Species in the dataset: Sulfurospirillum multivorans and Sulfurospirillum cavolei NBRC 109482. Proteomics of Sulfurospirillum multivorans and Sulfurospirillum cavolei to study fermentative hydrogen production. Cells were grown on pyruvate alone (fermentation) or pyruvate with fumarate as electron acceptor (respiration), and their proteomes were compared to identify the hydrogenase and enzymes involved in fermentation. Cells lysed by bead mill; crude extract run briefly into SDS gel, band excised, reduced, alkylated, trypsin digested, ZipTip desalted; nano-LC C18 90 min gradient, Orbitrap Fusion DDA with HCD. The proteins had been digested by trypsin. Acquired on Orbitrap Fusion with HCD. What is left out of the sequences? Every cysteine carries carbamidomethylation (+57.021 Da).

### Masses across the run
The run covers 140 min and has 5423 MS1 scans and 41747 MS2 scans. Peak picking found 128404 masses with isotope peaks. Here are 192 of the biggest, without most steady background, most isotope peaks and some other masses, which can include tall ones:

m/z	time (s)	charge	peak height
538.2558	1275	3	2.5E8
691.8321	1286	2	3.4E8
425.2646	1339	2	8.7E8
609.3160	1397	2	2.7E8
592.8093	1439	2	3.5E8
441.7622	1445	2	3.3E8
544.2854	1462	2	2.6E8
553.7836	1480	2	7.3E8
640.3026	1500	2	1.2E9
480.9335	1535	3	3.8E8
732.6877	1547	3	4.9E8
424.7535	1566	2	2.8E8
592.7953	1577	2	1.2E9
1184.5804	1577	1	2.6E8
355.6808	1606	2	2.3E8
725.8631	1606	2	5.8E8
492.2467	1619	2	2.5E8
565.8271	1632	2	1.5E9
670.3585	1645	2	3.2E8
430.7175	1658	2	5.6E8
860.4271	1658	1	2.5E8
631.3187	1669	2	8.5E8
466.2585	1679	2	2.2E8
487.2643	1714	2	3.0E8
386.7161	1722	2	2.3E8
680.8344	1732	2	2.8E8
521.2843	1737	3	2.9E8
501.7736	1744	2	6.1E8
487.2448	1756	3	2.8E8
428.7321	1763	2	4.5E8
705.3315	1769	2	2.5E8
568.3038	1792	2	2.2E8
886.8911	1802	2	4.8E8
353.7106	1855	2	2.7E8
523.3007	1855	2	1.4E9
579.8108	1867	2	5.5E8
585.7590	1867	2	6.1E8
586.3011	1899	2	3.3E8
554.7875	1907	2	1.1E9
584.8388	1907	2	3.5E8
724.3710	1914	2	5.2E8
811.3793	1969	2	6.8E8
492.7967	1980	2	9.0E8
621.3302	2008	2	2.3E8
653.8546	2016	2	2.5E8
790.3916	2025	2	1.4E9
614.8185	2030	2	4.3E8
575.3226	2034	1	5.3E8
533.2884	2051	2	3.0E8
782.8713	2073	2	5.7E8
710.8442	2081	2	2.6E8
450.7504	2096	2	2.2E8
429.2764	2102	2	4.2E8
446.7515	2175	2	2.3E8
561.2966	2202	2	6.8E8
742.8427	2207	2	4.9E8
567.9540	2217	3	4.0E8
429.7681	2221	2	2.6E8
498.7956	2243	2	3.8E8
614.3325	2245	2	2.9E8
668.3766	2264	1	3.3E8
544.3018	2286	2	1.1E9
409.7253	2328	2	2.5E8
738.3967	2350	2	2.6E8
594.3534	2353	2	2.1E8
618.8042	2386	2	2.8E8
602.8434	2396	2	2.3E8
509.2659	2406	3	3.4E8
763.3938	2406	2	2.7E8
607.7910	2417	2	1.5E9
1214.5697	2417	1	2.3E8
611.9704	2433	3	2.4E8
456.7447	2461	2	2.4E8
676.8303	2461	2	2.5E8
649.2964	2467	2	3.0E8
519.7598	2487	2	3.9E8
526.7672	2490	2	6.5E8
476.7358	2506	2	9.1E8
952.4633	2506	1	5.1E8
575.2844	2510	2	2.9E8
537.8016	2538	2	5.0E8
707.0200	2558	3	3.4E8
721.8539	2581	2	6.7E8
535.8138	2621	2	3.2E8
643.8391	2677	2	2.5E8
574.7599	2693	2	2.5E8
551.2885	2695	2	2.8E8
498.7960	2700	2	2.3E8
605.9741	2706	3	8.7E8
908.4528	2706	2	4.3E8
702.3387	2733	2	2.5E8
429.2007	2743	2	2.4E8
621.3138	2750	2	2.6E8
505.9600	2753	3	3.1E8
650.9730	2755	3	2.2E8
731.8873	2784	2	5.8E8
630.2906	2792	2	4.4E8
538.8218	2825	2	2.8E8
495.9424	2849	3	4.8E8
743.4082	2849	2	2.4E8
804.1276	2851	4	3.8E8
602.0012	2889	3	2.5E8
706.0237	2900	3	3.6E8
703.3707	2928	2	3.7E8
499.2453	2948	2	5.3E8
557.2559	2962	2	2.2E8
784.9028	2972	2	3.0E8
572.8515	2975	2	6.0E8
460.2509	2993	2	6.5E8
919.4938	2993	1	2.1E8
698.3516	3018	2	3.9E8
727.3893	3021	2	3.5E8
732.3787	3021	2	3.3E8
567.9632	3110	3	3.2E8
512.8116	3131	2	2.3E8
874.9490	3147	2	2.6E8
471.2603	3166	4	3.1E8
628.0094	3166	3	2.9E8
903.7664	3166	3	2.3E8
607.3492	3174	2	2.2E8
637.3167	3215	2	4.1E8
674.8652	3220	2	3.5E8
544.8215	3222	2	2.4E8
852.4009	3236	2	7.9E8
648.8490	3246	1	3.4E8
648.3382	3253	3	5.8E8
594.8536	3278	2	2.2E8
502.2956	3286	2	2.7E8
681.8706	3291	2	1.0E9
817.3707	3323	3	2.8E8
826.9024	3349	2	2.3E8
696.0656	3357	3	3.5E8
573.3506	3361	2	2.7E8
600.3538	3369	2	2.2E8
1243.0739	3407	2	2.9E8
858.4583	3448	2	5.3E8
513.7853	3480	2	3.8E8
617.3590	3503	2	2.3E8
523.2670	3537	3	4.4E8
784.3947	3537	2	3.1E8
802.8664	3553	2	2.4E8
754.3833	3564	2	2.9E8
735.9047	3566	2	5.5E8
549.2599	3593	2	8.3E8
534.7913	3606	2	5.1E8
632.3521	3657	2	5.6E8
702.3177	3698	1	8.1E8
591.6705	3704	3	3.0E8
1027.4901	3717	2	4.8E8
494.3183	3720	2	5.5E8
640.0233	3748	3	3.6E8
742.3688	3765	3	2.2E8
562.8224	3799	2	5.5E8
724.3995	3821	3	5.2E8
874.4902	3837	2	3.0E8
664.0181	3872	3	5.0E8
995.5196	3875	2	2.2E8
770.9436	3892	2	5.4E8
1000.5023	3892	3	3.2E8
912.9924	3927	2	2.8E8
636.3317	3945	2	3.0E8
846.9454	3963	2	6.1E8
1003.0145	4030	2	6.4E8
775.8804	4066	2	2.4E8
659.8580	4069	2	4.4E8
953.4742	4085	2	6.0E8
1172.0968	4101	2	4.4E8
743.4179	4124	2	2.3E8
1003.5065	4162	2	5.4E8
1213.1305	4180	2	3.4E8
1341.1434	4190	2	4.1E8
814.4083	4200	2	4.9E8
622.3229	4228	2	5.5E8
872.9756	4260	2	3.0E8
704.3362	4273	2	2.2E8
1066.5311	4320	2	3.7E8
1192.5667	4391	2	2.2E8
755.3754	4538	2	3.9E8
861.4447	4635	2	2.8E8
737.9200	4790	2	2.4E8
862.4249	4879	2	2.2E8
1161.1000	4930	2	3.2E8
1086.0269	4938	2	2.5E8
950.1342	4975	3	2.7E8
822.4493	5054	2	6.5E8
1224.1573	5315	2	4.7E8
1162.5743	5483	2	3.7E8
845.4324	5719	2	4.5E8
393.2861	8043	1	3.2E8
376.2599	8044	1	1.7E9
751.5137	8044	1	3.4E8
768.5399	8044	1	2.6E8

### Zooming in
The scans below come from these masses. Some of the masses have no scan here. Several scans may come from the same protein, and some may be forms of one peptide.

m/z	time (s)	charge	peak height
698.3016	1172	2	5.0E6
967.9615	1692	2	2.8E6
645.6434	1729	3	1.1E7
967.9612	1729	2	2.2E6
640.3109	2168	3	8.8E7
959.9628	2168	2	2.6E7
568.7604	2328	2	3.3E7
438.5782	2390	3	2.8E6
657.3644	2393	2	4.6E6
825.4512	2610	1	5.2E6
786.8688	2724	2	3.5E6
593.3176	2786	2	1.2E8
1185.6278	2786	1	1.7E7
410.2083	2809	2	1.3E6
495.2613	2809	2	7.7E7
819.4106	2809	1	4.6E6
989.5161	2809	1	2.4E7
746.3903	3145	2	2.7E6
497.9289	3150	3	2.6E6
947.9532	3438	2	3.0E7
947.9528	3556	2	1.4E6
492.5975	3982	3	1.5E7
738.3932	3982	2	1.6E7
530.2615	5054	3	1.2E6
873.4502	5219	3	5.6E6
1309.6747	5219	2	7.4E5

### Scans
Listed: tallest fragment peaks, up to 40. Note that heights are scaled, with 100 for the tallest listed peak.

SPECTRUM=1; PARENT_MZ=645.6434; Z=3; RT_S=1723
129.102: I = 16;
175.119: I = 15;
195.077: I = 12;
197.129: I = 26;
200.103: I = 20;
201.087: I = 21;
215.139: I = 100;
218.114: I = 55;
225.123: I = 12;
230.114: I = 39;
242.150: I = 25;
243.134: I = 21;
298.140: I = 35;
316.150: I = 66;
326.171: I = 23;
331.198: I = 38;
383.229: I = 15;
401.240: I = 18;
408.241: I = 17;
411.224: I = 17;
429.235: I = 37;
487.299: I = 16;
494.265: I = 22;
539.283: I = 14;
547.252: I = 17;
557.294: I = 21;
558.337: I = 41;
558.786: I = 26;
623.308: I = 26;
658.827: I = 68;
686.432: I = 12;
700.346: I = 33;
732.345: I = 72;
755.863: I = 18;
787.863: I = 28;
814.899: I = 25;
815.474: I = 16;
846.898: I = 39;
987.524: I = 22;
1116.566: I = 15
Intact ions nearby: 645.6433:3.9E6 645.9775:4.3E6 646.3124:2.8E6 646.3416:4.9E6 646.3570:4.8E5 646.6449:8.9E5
Match: EITQM(+15.99)AEEGDEKAQLAR
Match confidence: 0.99
Source protein: Acetate kinase (ackA, A0AA86ALM5)
Assignments: y1 = 175.119, int(AQ) = 200.103, int(AE) = 201.087, a2 = 215.139, b2-H2O = 225.123, int(TQ) = 230.114, int(QL) = 242.150, b2 = 243.134, b3-H2O = 326.171, y7++ = 408.241, y4 = 487.299, y9++ = 494.265, y5 = 558.337, y10++ = 558.786, y11++ = 623.308, y12++ = 658.827, y6 = 686.432, y13-CH4SO++ = 700.346, y13++ = 732.345, y14-NH3++ = 787.863, y15-CH4SO++ = 814.899, y7 = 815.474, y15++ = 846.898, y9 = 987.524, y10 = 1116.566

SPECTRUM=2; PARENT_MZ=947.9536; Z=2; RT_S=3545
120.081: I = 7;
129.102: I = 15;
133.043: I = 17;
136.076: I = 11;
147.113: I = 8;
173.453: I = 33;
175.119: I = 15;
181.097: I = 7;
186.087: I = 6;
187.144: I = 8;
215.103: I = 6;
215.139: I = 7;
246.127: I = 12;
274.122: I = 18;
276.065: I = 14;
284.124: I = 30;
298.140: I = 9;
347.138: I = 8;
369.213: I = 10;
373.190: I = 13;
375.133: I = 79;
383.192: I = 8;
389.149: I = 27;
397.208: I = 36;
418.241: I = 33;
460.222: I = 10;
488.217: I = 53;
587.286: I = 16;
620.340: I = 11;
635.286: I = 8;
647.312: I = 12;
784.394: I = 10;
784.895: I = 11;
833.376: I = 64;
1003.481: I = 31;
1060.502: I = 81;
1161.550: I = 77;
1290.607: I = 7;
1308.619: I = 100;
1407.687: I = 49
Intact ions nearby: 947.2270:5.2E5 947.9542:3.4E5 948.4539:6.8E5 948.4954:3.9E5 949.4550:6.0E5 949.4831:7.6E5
Match: VDCIVFTGGIGENDSGVR
Match confidence: 0.99
Source protein: Acetate kinase (ackA, A0AA86ALM5)
Assignments: immonium F = 120.081, immonium C(cam) = 133.043, y1 = 175.119, b2 = 215.103, int(CI-CO) = 246.127, int(CI) = 274.122, int(DC) = 276.065, a3 = 347.138, int(CIV) = 373.190, b3 = 375.133, int(DCI) = 389.149, y4 = 418.241, a4 = 460.222, b4 = 488.217, b5 = 587.286, y6 = 647.312, y8 = 833.376, y10 = 1003.481, y11 = 1060.502, y12 = 1161.550, y13-H2O = 1290.607, y13 = 1308.619, y14 = 1407.687

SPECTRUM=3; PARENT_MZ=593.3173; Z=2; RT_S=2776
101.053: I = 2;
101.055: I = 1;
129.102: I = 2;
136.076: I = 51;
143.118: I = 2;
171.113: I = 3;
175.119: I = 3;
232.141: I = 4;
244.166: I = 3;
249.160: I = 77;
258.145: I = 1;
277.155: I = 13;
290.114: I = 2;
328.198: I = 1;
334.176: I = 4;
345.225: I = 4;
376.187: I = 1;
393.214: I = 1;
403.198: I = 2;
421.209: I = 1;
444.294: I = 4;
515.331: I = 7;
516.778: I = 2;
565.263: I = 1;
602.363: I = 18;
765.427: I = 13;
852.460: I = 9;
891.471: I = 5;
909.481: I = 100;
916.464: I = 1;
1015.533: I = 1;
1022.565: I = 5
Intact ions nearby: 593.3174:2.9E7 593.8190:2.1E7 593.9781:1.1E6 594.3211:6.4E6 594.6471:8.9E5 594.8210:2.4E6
Match: YIGSYSAVLGR
Match confidence: 0.99
Source protein: Acetate kinase (ackA, A0AA86ALM5)
Assignments: immonium Y = 136.076, int(IG-CO) = 143.118, int(IG) = 171.113, y1 = 175.119, y2 = 232.141, a2 = 249.160, int(IGS) = 258.145, b2 = 277.155, y3-NH3 = 328.198, b3 = 334.176, y3 = 345.225, a4 = 393.214, b4-H2O = 403.198, b4 = 421.209, y4 = 444.294, y5 = 515.331, y6 = 602.363, y7 = 765.427, y8 = 852.460, y9-H2O = 891.471, y9 = 909.481, y10 = 1022.565

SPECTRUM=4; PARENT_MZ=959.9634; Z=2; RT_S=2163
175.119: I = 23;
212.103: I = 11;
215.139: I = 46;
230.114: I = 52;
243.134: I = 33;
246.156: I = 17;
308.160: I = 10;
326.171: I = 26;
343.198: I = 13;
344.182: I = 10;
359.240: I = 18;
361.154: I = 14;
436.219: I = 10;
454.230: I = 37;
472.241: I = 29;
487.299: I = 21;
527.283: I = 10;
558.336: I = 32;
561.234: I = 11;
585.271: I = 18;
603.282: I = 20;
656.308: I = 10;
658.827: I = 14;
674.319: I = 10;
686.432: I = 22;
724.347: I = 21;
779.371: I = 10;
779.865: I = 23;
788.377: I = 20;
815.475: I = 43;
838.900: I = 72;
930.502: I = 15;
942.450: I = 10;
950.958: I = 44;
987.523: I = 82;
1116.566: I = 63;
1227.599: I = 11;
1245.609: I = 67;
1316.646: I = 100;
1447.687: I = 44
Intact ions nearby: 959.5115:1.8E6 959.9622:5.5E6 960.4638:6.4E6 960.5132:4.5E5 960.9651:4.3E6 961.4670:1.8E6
Against scan 1, the neutral mass is about 16.00 Da lighter. Recurring here: scan 1's y1, y4, y5, y6, y7, y9, y10 and y12++. Moved by the same mass, divided by the ion's charge: that scan's y13++ to 724.347, y15++ to 838.900.
Match: EITQMAEEGDEKAQLAR
Match confidence: 0.99
Source protein: Acetate kinase (ackA, A0AA86ALM5)
Assignments: y1 = 175.119, int(TQ-H2O) = 212.103, a2 = 215.139, int(TQ) = 230.114, b2 = 243.134, y2 = 246.156, b3-H2O = 326.171, int(ITQ) = 343.198, b3 = 344.182, y3 = 359.240, int(TQM) = 361.154, b4-H2O = 454.230, b4 = 472.241, y4 = 487.299, y5 = 558.336, b5-H2O = 585.271, b5 = 603.282, b6-H2O = 656.308, y12++ = 658.827, b6 = 674.319, y6 = 686.432, y13++ = 724.347, y14-H2O++ = 779.371, y14-NH3++ = 779.865, y14++ = 788.377, y7 = 815.475, y15++ = 838.900, y8 = 930.502, parent-H2O++ = 950.958, y9 = 987.523, y10 = 1116.566, y11-H2O = 1227.599, y11 = 1245.609, y12 = 1316.646, y13 = 1447.687

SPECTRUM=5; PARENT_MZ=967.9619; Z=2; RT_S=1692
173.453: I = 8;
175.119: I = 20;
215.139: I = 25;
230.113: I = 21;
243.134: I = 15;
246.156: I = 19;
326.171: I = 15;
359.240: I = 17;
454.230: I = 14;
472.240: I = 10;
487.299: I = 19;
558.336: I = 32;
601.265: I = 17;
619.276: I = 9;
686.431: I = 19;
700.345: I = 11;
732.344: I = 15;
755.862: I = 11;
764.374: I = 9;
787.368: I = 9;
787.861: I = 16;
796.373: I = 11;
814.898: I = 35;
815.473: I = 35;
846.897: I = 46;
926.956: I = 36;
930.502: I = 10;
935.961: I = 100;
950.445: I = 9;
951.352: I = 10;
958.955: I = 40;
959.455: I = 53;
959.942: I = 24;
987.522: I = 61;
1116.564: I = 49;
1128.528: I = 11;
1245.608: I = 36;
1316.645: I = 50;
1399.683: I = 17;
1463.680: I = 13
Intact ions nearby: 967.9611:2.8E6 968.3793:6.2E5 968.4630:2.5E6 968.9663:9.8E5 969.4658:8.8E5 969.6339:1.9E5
The same neutral mass as scan 1, at another charge. The peaks in common include that scan's y4, y5, y6, y7, y9, y10, y13++ and y15++.
Match: EITQM(+15.99)AEEGDEKAQLAR
Match confidence: 0.99
Source protein: Acetate kinase (ackA, A0AA86ALM5)
Assignments: y1 = 175.119, a2 = 215.139, int(TQ) = 230.113, b2 = 243.134, y2 = 246.156, b3-H2O = 326.171, y3 = 359.240, b4-H2O = 454.230, b4 = 472.240, y4 = 487.299, y5 = 558.336, b5-H2O = 601.265, b5 = 619.276, y6 = 686.431, y13-CH4SO++ = 700.345, y13++ = 732.344, y14-CH4SO++ = 764.374, y14-H2O++ = 787.368, y14-NH3++ = 787.861, y14++ = 796.373, y15-CH4SO++ = 814.898, y7 = 815.473, y15++ = 846.897, y8 = 930.502, parent-CH4SO++ = 935.961, parent-H2O++ = 958.955, parent-NH3++ = 959.455, y9 = 987.522, y10 = 1116.564, y11 = 1245.608, y12 = 1316.645, y13-CH4SO = 1399.683, y13 = 1463.680

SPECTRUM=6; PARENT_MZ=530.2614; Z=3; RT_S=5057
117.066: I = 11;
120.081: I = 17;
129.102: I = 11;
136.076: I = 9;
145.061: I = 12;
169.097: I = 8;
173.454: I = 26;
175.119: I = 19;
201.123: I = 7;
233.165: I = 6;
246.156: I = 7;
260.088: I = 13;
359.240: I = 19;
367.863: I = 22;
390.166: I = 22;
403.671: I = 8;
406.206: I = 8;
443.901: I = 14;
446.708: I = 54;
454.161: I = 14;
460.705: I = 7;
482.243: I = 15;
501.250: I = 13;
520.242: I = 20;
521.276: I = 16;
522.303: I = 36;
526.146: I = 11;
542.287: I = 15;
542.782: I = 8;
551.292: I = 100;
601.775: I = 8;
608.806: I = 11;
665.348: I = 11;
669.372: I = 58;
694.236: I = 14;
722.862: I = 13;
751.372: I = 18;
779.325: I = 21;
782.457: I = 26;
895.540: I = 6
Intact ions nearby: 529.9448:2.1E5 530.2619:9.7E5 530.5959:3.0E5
Match: SGDIDPAILFYLAR plus a calcium ion in place of two protons (+37.947 Da), site not determined
Match confidence: 0.90
Source protein: Acetate kinase (ackA, A0AA86ALM5)
Assignments: a2 = 117.066, immonium F = 120.081, immonium Y = 136.076, b2 = 145.061, int(PA) = 169.097, y1 = 175.119, y2 = 246.156, b3 = 260.088, y3 = 359.240, y11+++ = 443.901, y12+++ = 482.243, y13+++ = 501.250, y4 = 522.303, b5 = 526.146, y10++ = 608.806, y11++ = 665.348, y5 = 669.372, b7 = 694.236, y12++ = 722.862, y13++ = 751.372, y6 = 782.457, y7 = 895.540

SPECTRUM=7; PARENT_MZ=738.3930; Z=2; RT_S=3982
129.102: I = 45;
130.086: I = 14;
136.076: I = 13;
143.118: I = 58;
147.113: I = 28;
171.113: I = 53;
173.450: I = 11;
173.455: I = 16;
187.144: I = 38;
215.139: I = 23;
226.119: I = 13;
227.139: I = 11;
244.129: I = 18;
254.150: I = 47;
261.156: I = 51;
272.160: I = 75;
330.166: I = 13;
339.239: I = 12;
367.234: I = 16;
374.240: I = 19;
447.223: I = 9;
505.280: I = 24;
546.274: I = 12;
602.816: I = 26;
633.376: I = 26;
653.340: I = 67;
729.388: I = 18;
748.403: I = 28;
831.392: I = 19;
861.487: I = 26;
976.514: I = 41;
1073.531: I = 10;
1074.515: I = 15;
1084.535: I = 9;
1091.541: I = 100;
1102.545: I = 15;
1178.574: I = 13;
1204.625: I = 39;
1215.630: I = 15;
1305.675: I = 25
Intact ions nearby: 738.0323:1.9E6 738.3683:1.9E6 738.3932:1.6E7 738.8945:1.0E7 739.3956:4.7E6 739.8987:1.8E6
Match: GLTLDDLDKMLNK
Match confidence: 0.99
Source protein: Acetate kinase (ackA, A0AA86ALM5)
Assignments: y1-H2O = 129.102, y1-NH3 = 130.086, a2 = 143.118, y1 = 147.113, b2 = 171.113, int(LT-CO) = 187.144, int(LT) = 215.139, y2-NH3 = 244.129, b3-H2O = 254.150, y2 = 261.156, b3 = 272.160, int(TLD) = 330.166, b4-H2O = 367.234, y3 = 374.240, y4 = 505.280, y9++ = 546.274, y10++ = 602.816, y5 = 633.376, y11++ = 653.340, parent-H2O++ = 729.388, y6 = 748.403, y7 = 861.487, y8 = 976.514, y9-H2O = 1073.531, y9-NH3 = 1074.515, b10-H2O = 1084.535, y9 = 1091.541, b10 = 1102.545, y10 = 1204.625, b11 = 1215.630, y11 = 1305.675

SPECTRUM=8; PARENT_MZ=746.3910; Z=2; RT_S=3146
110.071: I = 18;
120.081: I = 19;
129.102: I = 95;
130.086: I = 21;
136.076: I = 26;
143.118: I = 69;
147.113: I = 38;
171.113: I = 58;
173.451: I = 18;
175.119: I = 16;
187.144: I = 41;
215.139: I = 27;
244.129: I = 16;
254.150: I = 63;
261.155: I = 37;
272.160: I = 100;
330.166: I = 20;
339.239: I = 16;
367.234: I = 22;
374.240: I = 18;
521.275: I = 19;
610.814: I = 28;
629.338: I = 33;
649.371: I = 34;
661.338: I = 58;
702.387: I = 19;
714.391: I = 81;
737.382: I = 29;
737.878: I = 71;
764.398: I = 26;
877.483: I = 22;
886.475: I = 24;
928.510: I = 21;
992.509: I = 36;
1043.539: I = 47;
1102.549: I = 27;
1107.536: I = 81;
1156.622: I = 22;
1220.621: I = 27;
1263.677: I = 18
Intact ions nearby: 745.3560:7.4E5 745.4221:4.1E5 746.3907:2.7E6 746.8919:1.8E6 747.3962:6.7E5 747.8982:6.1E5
Compared with scan 7, this peptide measures about 16.00 Da heavier. Shared peaks include that scan's b2, b3, y1, y2 and y3. Shifted by that mass: that scan's y4 to 521.275, y5 to 649.371, y6 to 764.398, y7 to 877.483, y8 to 992.509.
Match: GLTLDDLDKM(+15.99)LNK
Match confidence: 0.99
Source protein: Acetate kinase (ackA, A0AA86ALM5)
Assignments: y1-H2O = 129.102, y1-NH3 = 130.086, a2 = 143.118, y1 = 147.113, b2 = 171.113, int(LT-CO) = 187.144, int(LT) = 215.139, y2-NH3 = 244.129, b3-H2O = 254.150, y2 = 261.155, b3 = 272.160, int(TLD) = 330.166, b4-H2O = 367.234, y3 = 374.240, y4 = 521.275, y10++ = 610.814, y11-CH4SO++ = 629.338, y5 = 649.371, y11++ = 661.338, parent-CH4SO++ = 714.391, parent-H2O++ = 737.382, parent-NH3++ = 737.878, y6 = 764.398, y7 = 877.483, y8-CH4SO = 928.510, y8 = 992.509, y9-CH4SO = 1043.539, y9 = 1107.536, y10-CH4SO = 1156.622, y10 = 1220.621

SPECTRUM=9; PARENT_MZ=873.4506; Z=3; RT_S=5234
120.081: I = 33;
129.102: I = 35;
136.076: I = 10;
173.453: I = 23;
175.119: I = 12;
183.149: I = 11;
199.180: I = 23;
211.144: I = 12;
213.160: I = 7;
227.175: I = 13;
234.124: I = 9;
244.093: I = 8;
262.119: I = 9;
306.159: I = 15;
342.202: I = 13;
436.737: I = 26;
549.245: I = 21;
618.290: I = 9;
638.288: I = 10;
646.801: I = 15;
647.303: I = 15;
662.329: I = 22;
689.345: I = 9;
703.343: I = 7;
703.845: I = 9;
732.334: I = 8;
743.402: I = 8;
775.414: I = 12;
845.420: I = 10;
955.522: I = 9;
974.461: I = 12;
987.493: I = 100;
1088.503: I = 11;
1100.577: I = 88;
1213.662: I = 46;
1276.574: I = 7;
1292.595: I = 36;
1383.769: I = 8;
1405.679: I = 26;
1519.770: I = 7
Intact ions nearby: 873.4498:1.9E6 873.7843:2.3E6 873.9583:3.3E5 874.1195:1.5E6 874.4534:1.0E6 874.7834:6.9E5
Match: LKSCENLENFGIIIDPLLNEMR
Match confidence: 0.99
Source protein: Acetate kinase (ackA, A0AA86ALM5)
Assignments: immonium F = 120.081, y1 = 175.119, int(PL-CO) = 183.149, int(II-CO) = 199.180, int(PL) = 211.144, int(II) = 227.175, int(NF-CO) = 234.124, int(EN) = 244.093, int(NF) = 262.119, y2 = 306.159, int(IID) = 342.202, y7++ = 436.737, y4 = 549.245, b5 = 618.290, b11-NH3++ = 638.288, b11++ = 646.801, b11++ isotope = 647.303, y5 = 662.329, b12++ = 703.343, b12++ isotope = 703.845, b6 = 732.334, y6 = 775.414, b7 = 845.420, b8 = 974.461, y8 = 987.493, b9 = 1088.503, y9 = 1100.577, y10 = 1213.662, b11 = 1292.595, y12 = 1383.769, b12 = 1405.679

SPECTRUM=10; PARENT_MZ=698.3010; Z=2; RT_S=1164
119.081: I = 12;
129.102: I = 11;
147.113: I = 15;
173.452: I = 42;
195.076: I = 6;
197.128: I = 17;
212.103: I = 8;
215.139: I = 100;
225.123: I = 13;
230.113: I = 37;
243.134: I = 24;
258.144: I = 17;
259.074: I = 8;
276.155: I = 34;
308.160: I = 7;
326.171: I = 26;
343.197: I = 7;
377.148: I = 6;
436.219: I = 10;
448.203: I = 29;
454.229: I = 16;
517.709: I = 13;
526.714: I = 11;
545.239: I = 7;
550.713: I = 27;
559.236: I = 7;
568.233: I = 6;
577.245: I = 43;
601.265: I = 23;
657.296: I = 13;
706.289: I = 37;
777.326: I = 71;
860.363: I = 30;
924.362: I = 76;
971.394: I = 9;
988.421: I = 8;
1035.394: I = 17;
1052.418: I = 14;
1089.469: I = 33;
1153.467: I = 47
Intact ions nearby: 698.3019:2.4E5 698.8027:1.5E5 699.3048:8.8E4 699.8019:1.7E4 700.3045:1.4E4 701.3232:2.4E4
Against scan 1, this peptide measures about 539.32 Da lighter. Shared peaks include scan 1's b2. Shifted by that mass: scan 1's y6 to 147.113 (y1 here), y7 to 276.155 (y2 here), y9 to 448.203 (y4 here), y10 to 577.245 (y5 here).
Match: EITQM(+15.99)AEEGDEK
Match confidence: 0.99
Source protein: Acetate kinase (ackA, A0AA86ALM5)
Assignments: y1-H2O = 129.102, y1 = 147.113, int(TQ-H2O) = 212.103, a2 = 215.139, b2-H2O = 225.123, int(TQ) = 230.113, b2 = 243.134, y2-H2O = 258.144, y2 = 276.155, b3-H2O = 326.171, int(ITQ) = 343.197, int(TQM(+15.99)) = 377.148, y4 = 448.203, b4-H2O = 454.229, y9-H2O++ = 517.709, y9++ = 526.714, y5-H2O = 559.236, y10-H2O++ = 568.233, y5 = 577.245, b5-H2O = 601.265, y6 = 706.289, y7 = 777.326, y8-CH4SO = 860.363, y8 = 924.362, y9-CH4SO = 988.421, y9-NH3 = 1035.394, y9 = 1052.418, y10-CH4SO = 1089.469, y10 = 1153.467

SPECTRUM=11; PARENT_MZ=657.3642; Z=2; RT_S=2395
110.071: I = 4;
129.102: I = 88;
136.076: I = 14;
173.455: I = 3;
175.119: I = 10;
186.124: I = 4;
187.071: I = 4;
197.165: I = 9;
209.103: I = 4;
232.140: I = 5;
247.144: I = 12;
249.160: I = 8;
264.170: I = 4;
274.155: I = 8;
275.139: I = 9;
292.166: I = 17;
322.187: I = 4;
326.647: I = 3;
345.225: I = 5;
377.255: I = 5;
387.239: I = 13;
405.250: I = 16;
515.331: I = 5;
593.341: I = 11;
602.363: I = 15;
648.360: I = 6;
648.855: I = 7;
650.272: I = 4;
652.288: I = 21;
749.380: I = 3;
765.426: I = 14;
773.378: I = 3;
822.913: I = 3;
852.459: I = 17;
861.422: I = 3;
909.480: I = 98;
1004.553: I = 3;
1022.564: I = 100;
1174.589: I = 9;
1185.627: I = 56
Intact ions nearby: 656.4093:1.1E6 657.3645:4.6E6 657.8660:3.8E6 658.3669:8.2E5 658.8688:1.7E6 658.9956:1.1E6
Compared with scan 3, this peptide measures about 128.09 Da heavier. The peaks in common include that scan's y2, y3, y5, y6, y7, y8, y9 and y10. Shifted by that mass: that scan's b2 to 405.250 (b3 here).
Match: KYIGSYSAVLGR
Match confidence: 0.99
Source protein: Acetate kinase (ackA, A0AA86ALM5)
Assignments: immonium Y = 136.076, y1 = 175.119, y2 = 232.140, a2 = 264.170, b2-H2O = 274.155, b2-NH3 = 275.139, b2 = 292.166, y3 = 345.225, a3 = 377.255, b3-H2O = 387.239, b3 = 405.250, y5 = 515.331, y6 = 602.363, parent-H2O++ = 648.360, parent-NH3++ = 648.855, y7 = 765.426, y8 = 852.459, y9 = 909.480, y10-H2O = 1004.553, y10 = 1022.564, y11 = 1185.627

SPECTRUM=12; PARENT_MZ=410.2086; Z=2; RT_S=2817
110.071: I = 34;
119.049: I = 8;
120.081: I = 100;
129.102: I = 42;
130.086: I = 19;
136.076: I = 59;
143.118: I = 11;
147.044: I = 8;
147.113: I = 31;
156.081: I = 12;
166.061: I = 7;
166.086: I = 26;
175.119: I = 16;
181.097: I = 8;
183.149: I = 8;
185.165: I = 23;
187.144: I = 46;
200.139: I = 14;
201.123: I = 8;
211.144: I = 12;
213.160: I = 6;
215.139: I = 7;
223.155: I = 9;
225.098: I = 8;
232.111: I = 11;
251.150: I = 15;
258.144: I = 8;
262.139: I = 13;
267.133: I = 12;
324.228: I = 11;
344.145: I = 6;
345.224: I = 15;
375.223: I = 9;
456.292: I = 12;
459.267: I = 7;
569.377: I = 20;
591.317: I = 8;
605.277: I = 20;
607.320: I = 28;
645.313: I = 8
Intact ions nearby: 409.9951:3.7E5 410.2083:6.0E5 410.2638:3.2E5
Match: TLDDLDK
Match confidence: 0.95
Source protein: Acetate kinase (ackA, A0AA86ALM5)
Assignments: y1-H2O = 129.102, y1-NH3 = 130.086, y1 = 147.113, a2 = 187.144, b2 = 215.139, y2 = 262.139, y3 = 375.223, y5 = 605.277

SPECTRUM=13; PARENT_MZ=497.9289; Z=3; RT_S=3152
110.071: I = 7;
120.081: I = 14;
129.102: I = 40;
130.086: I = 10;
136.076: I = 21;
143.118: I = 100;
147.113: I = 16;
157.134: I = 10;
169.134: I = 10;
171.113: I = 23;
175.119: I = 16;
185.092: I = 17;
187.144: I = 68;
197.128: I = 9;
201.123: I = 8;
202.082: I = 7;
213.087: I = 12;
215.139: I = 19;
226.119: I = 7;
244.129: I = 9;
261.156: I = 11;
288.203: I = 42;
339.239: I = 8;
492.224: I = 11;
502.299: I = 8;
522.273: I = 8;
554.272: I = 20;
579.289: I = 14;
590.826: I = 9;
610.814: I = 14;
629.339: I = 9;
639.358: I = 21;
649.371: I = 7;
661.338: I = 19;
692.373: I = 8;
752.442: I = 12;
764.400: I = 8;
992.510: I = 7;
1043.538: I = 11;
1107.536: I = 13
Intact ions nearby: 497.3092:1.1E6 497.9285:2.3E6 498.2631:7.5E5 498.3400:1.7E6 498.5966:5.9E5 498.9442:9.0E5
The same neutral mass as scan 8, in a different charge state and at about the same time. Shared peaks include scan 8's y1, y2, y5, y6, y8, y9, y10++ and y11++.
Match: GLTLDDLDKM(+15.99)LNK
Match confidence: 0.99
Source protein: Acetate kinase (ackA, A0AA86ALM5)
Assignments: y1-H2O = 129.102, y1-NH3 = 130.086, a2 = 143.118, y1 = 147.113, b2 = 171.113, y2-NH3 = 244.129, y2 = 261.156, y9-CH4SO++ = 522.273, y9++ = 554.272, y10++ = 610.814, y11-CH4SO++ = 629.339, y5 = 649.371, y11++ = 661.338, y6 = 764.400, y8 = 992.510, y9-CH4SO = 1043.538, y9 = 1107.536

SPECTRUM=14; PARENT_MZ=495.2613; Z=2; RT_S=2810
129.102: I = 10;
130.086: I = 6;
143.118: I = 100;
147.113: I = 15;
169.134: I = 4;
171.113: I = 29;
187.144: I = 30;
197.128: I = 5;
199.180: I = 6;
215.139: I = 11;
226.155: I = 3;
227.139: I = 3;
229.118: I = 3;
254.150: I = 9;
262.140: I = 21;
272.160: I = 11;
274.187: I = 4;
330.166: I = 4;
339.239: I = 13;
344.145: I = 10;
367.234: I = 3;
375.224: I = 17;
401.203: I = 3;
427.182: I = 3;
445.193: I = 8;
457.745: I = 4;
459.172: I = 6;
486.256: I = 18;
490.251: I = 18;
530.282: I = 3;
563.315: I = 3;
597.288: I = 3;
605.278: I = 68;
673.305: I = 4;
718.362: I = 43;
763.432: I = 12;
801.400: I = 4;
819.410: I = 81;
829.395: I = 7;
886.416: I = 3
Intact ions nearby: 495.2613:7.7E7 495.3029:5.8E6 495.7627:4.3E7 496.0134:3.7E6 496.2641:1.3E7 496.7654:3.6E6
Relative to scan 12, the neutral mass is about 170.11 Da heavier. The two peak together, so the shorter may have broken off the longer in the ion source. Recurring here: scan 12's y1, y2, y3 and y5.
Match: GLTLDDLDK
Match confidence: 0.99
Source protein: Acetate kinase (ackA, A0AA86ALM5)
Assignments: y1-H2O = 129.102, y1-NH3 = 130.086, a2 = 143.118, y1 = 147.113, b2 = 171.113, int(LT-CO) = 187.144, int(LT-H2O) = 197.128, int(LT) = 215.139, int(LD) = 229.118, b3-H2O = 254.150, y2 = 262.140, b3 = 272.160, int(TLD) = 330.166, int(LDD) = 344.145, b4-H2O = 367.234, y3 = 375.224, y7-H2O++ = 401.203, int(TLDD) = 445.193, y8-H2O++ = 457.745, int(DDLD) = 459.172, parent-H2O++ = 486.256, y4 = 490.251, b6-H2O = 597.288, y5 = 605.278, y6 = 718.362, y7-H2O = 801.400, y7 = 819.410

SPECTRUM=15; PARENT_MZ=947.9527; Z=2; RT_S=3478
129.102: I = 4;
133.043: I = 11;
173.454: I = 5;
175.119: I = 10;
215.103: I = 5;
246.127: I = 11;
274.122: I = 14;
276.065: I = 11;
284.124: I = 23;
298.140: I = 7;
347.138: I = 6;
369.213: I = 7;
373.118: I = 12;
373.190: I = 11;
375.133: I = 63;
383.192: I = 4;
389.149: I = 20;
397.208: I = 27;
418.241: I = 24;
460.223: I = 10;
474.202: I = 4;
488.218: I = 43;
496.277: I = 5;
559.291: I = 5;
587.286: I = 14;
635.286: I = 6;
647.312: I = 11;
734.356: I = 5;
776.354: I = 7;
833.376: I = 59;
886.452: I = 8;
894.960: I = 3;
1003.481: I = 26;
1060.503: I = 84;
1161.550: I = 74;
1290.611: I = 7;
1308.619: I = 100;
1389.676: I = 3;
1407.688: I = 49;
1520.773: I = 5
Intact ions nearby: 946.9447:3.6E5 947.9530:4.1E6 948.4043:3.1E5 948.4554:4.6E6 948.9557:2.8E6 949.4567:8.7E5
Same precursor as scan 2. Shared peaks include scan 2's y4, y6, y8, y10, y11, y12, y13 and y14.
Match: VDCIVFTGGIGENDSGVR
Match confidence: 0.99
Source protein: Acetate kinase (ackA, A0AA86ALM5)
Assignments: immonium C(cam) = 133.043, y1 = 175.119, b2 = 215.103, int(CI-CO) = 246.127, int(CI) = 274.122, int(DC) = 276.065, a3 = 347.138, int(CIV) = 373.190, b3 = 375.133, int(DCI) = 389.149, y4 = 418.241, a4 = 460.223, b4 = 488.218, a5 = 559.291, b5 = 587.286, y6 = 647.312, b6 = 734.356, y7 = 776.354, y8 = 833.376, y10 = 1003.481, y11 = 1060.503, y12 = 1161.550, y13-H2O = 1290.611, y13 = 1308.619, y14-H2O = 1389.676, y14 = 1407.688, y15 = 1520.773

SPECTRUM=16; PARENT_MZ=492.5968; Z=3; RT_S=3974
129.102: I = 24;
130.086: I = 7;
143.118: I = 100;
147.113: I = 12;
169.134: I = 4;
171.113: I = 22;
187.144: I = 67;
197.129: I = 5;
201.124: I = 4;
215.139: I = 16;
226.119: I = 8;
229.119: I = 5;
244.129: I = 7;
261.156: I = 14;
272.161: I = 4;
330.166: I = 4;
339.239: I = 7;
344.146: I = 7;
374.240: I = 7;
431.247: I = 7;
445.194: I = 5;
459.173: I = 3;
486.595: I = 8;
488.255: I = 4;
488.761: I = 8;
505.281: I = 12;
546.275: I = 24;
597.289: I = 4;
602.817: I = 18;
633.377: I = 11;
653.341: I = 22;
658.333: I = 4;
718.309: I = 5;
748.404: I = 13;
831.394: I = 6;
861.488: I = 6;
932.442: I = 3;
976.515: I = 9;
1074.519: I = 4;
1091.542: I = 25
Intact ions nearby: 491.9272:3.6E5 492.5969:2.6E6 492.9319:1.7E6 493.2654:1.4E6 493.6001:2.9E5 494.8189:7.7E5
Same neutral mass as scan 7, in a different charge state and at about the same time. The peaks in common include scan 7's y5, y6, y7, y8, y9, y9++, y10++ and y11++.
Match: GLTLDDLDKMLNK
Match confidence: 0.99
Source protein: Acetate kinase (ackA, A0AA86ALM5)
Assignments: y1-H2O = 129.102, y1-NH3 = 130.086, a2 = 143.118, y1 = 147.113, b2 = 171.113, int(LT-CO) = 187.144, int(LT-H2O) = 197.129, int(LD-CO) = 201.124, int(LT) = 215.139, int(LD) = 229.119, y2-NH3 = 244.129, y2 = 261.156, b3 = 272.161, int(TLD) = 330.166, int(LDD) = 344.146, y3 = 374.240, y7++ = 431.247, int(TLDD) = 445.194, int(DDLD) = 459.173, parent-H2O+++ = 486.595, y4-NH3 = 488.255, y8++ = 488.761, y4 = 505.281, y9++ = 546.275, b6-H2O = 597.289, y10++ = 602.817, y5 = 633.377, y11++ = 653.341, y6 = 748.404, y7 = 861.488, y8 = 976.515, y9-NH3 = 1074.519, y9 = 1091.542

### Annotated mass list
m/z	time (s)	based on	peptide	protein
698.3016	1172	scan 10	EITQM(+15.99)AEEGDEK	ackA
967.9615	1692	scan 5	EITQM(+15.99)AEEGDEKAQLAR	ackA
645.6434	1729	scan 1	EITQM(+15.99)AEEGDEKAQLAR	ackA
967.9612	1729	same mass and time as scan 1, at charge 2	EITQM(+15.99)AEEGDEKAQLAR	ackA
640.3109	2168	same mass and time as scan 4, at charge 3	EITQMAEEGDEKAQLAR	ackA
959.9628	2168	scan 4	EITQMAEEGDEKAQLAR	ackA
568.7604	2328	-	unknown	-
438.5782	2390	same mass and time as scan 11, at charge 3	KYIGSYSAVLGR	ackA
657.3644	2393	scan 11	KYIGSYSAVLGR	ackA
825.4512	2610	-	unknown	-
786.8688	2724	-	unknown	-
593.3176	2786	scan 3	YIGSYSAVLGR	ackA
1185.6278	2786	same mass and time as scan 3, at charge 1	YIGSYSAVLGR	ackA
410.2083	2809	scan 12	TLDDLDK	ackA
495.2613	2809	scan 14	GLTLDDLDK	ackA
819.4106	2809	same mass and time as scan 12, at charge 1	TLDDLDK	ackA
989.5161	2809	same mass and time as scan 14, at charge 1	GLTLDDLDK	ackA
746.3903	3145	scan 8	GLTLDDLDKM(+15.99)LNK	ackA
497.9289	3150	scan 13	GLTLDDLDKM(+15.99)LNK	ackA
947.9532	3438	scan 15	VDCIVFTGGIGENDSGVR	ackA
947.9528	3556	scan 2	VDCIVFTGGIGENDSGVR	ackA
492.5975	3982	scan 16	GLTLDDLDKMLNK	ackA
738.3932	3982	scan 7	GLTLDDLDKMLNK	ackA
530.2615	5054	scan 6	SGDIDPAILFYLAR + a calcium ion in place of two protons (+37.947 Da) (site open)	ackA
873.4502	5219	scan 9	LKSCENLENFGIIIDPLLNEMR	ackA
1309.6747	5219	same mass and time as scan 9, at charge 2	LKSCENLENFGIIIDPLLNEMR	ackA

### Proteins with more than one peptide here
- Scans 1, 2, 3, 4, 5, 6, 7, 8, 9, 10, 11, 12, 13, 14, 15 and 16: 10 peptides of Acetate kinase (ackA, A0AA86ALM5). These scans cover residues 244-257, 260-272, 287-303 and 312-363 of its 402 residues.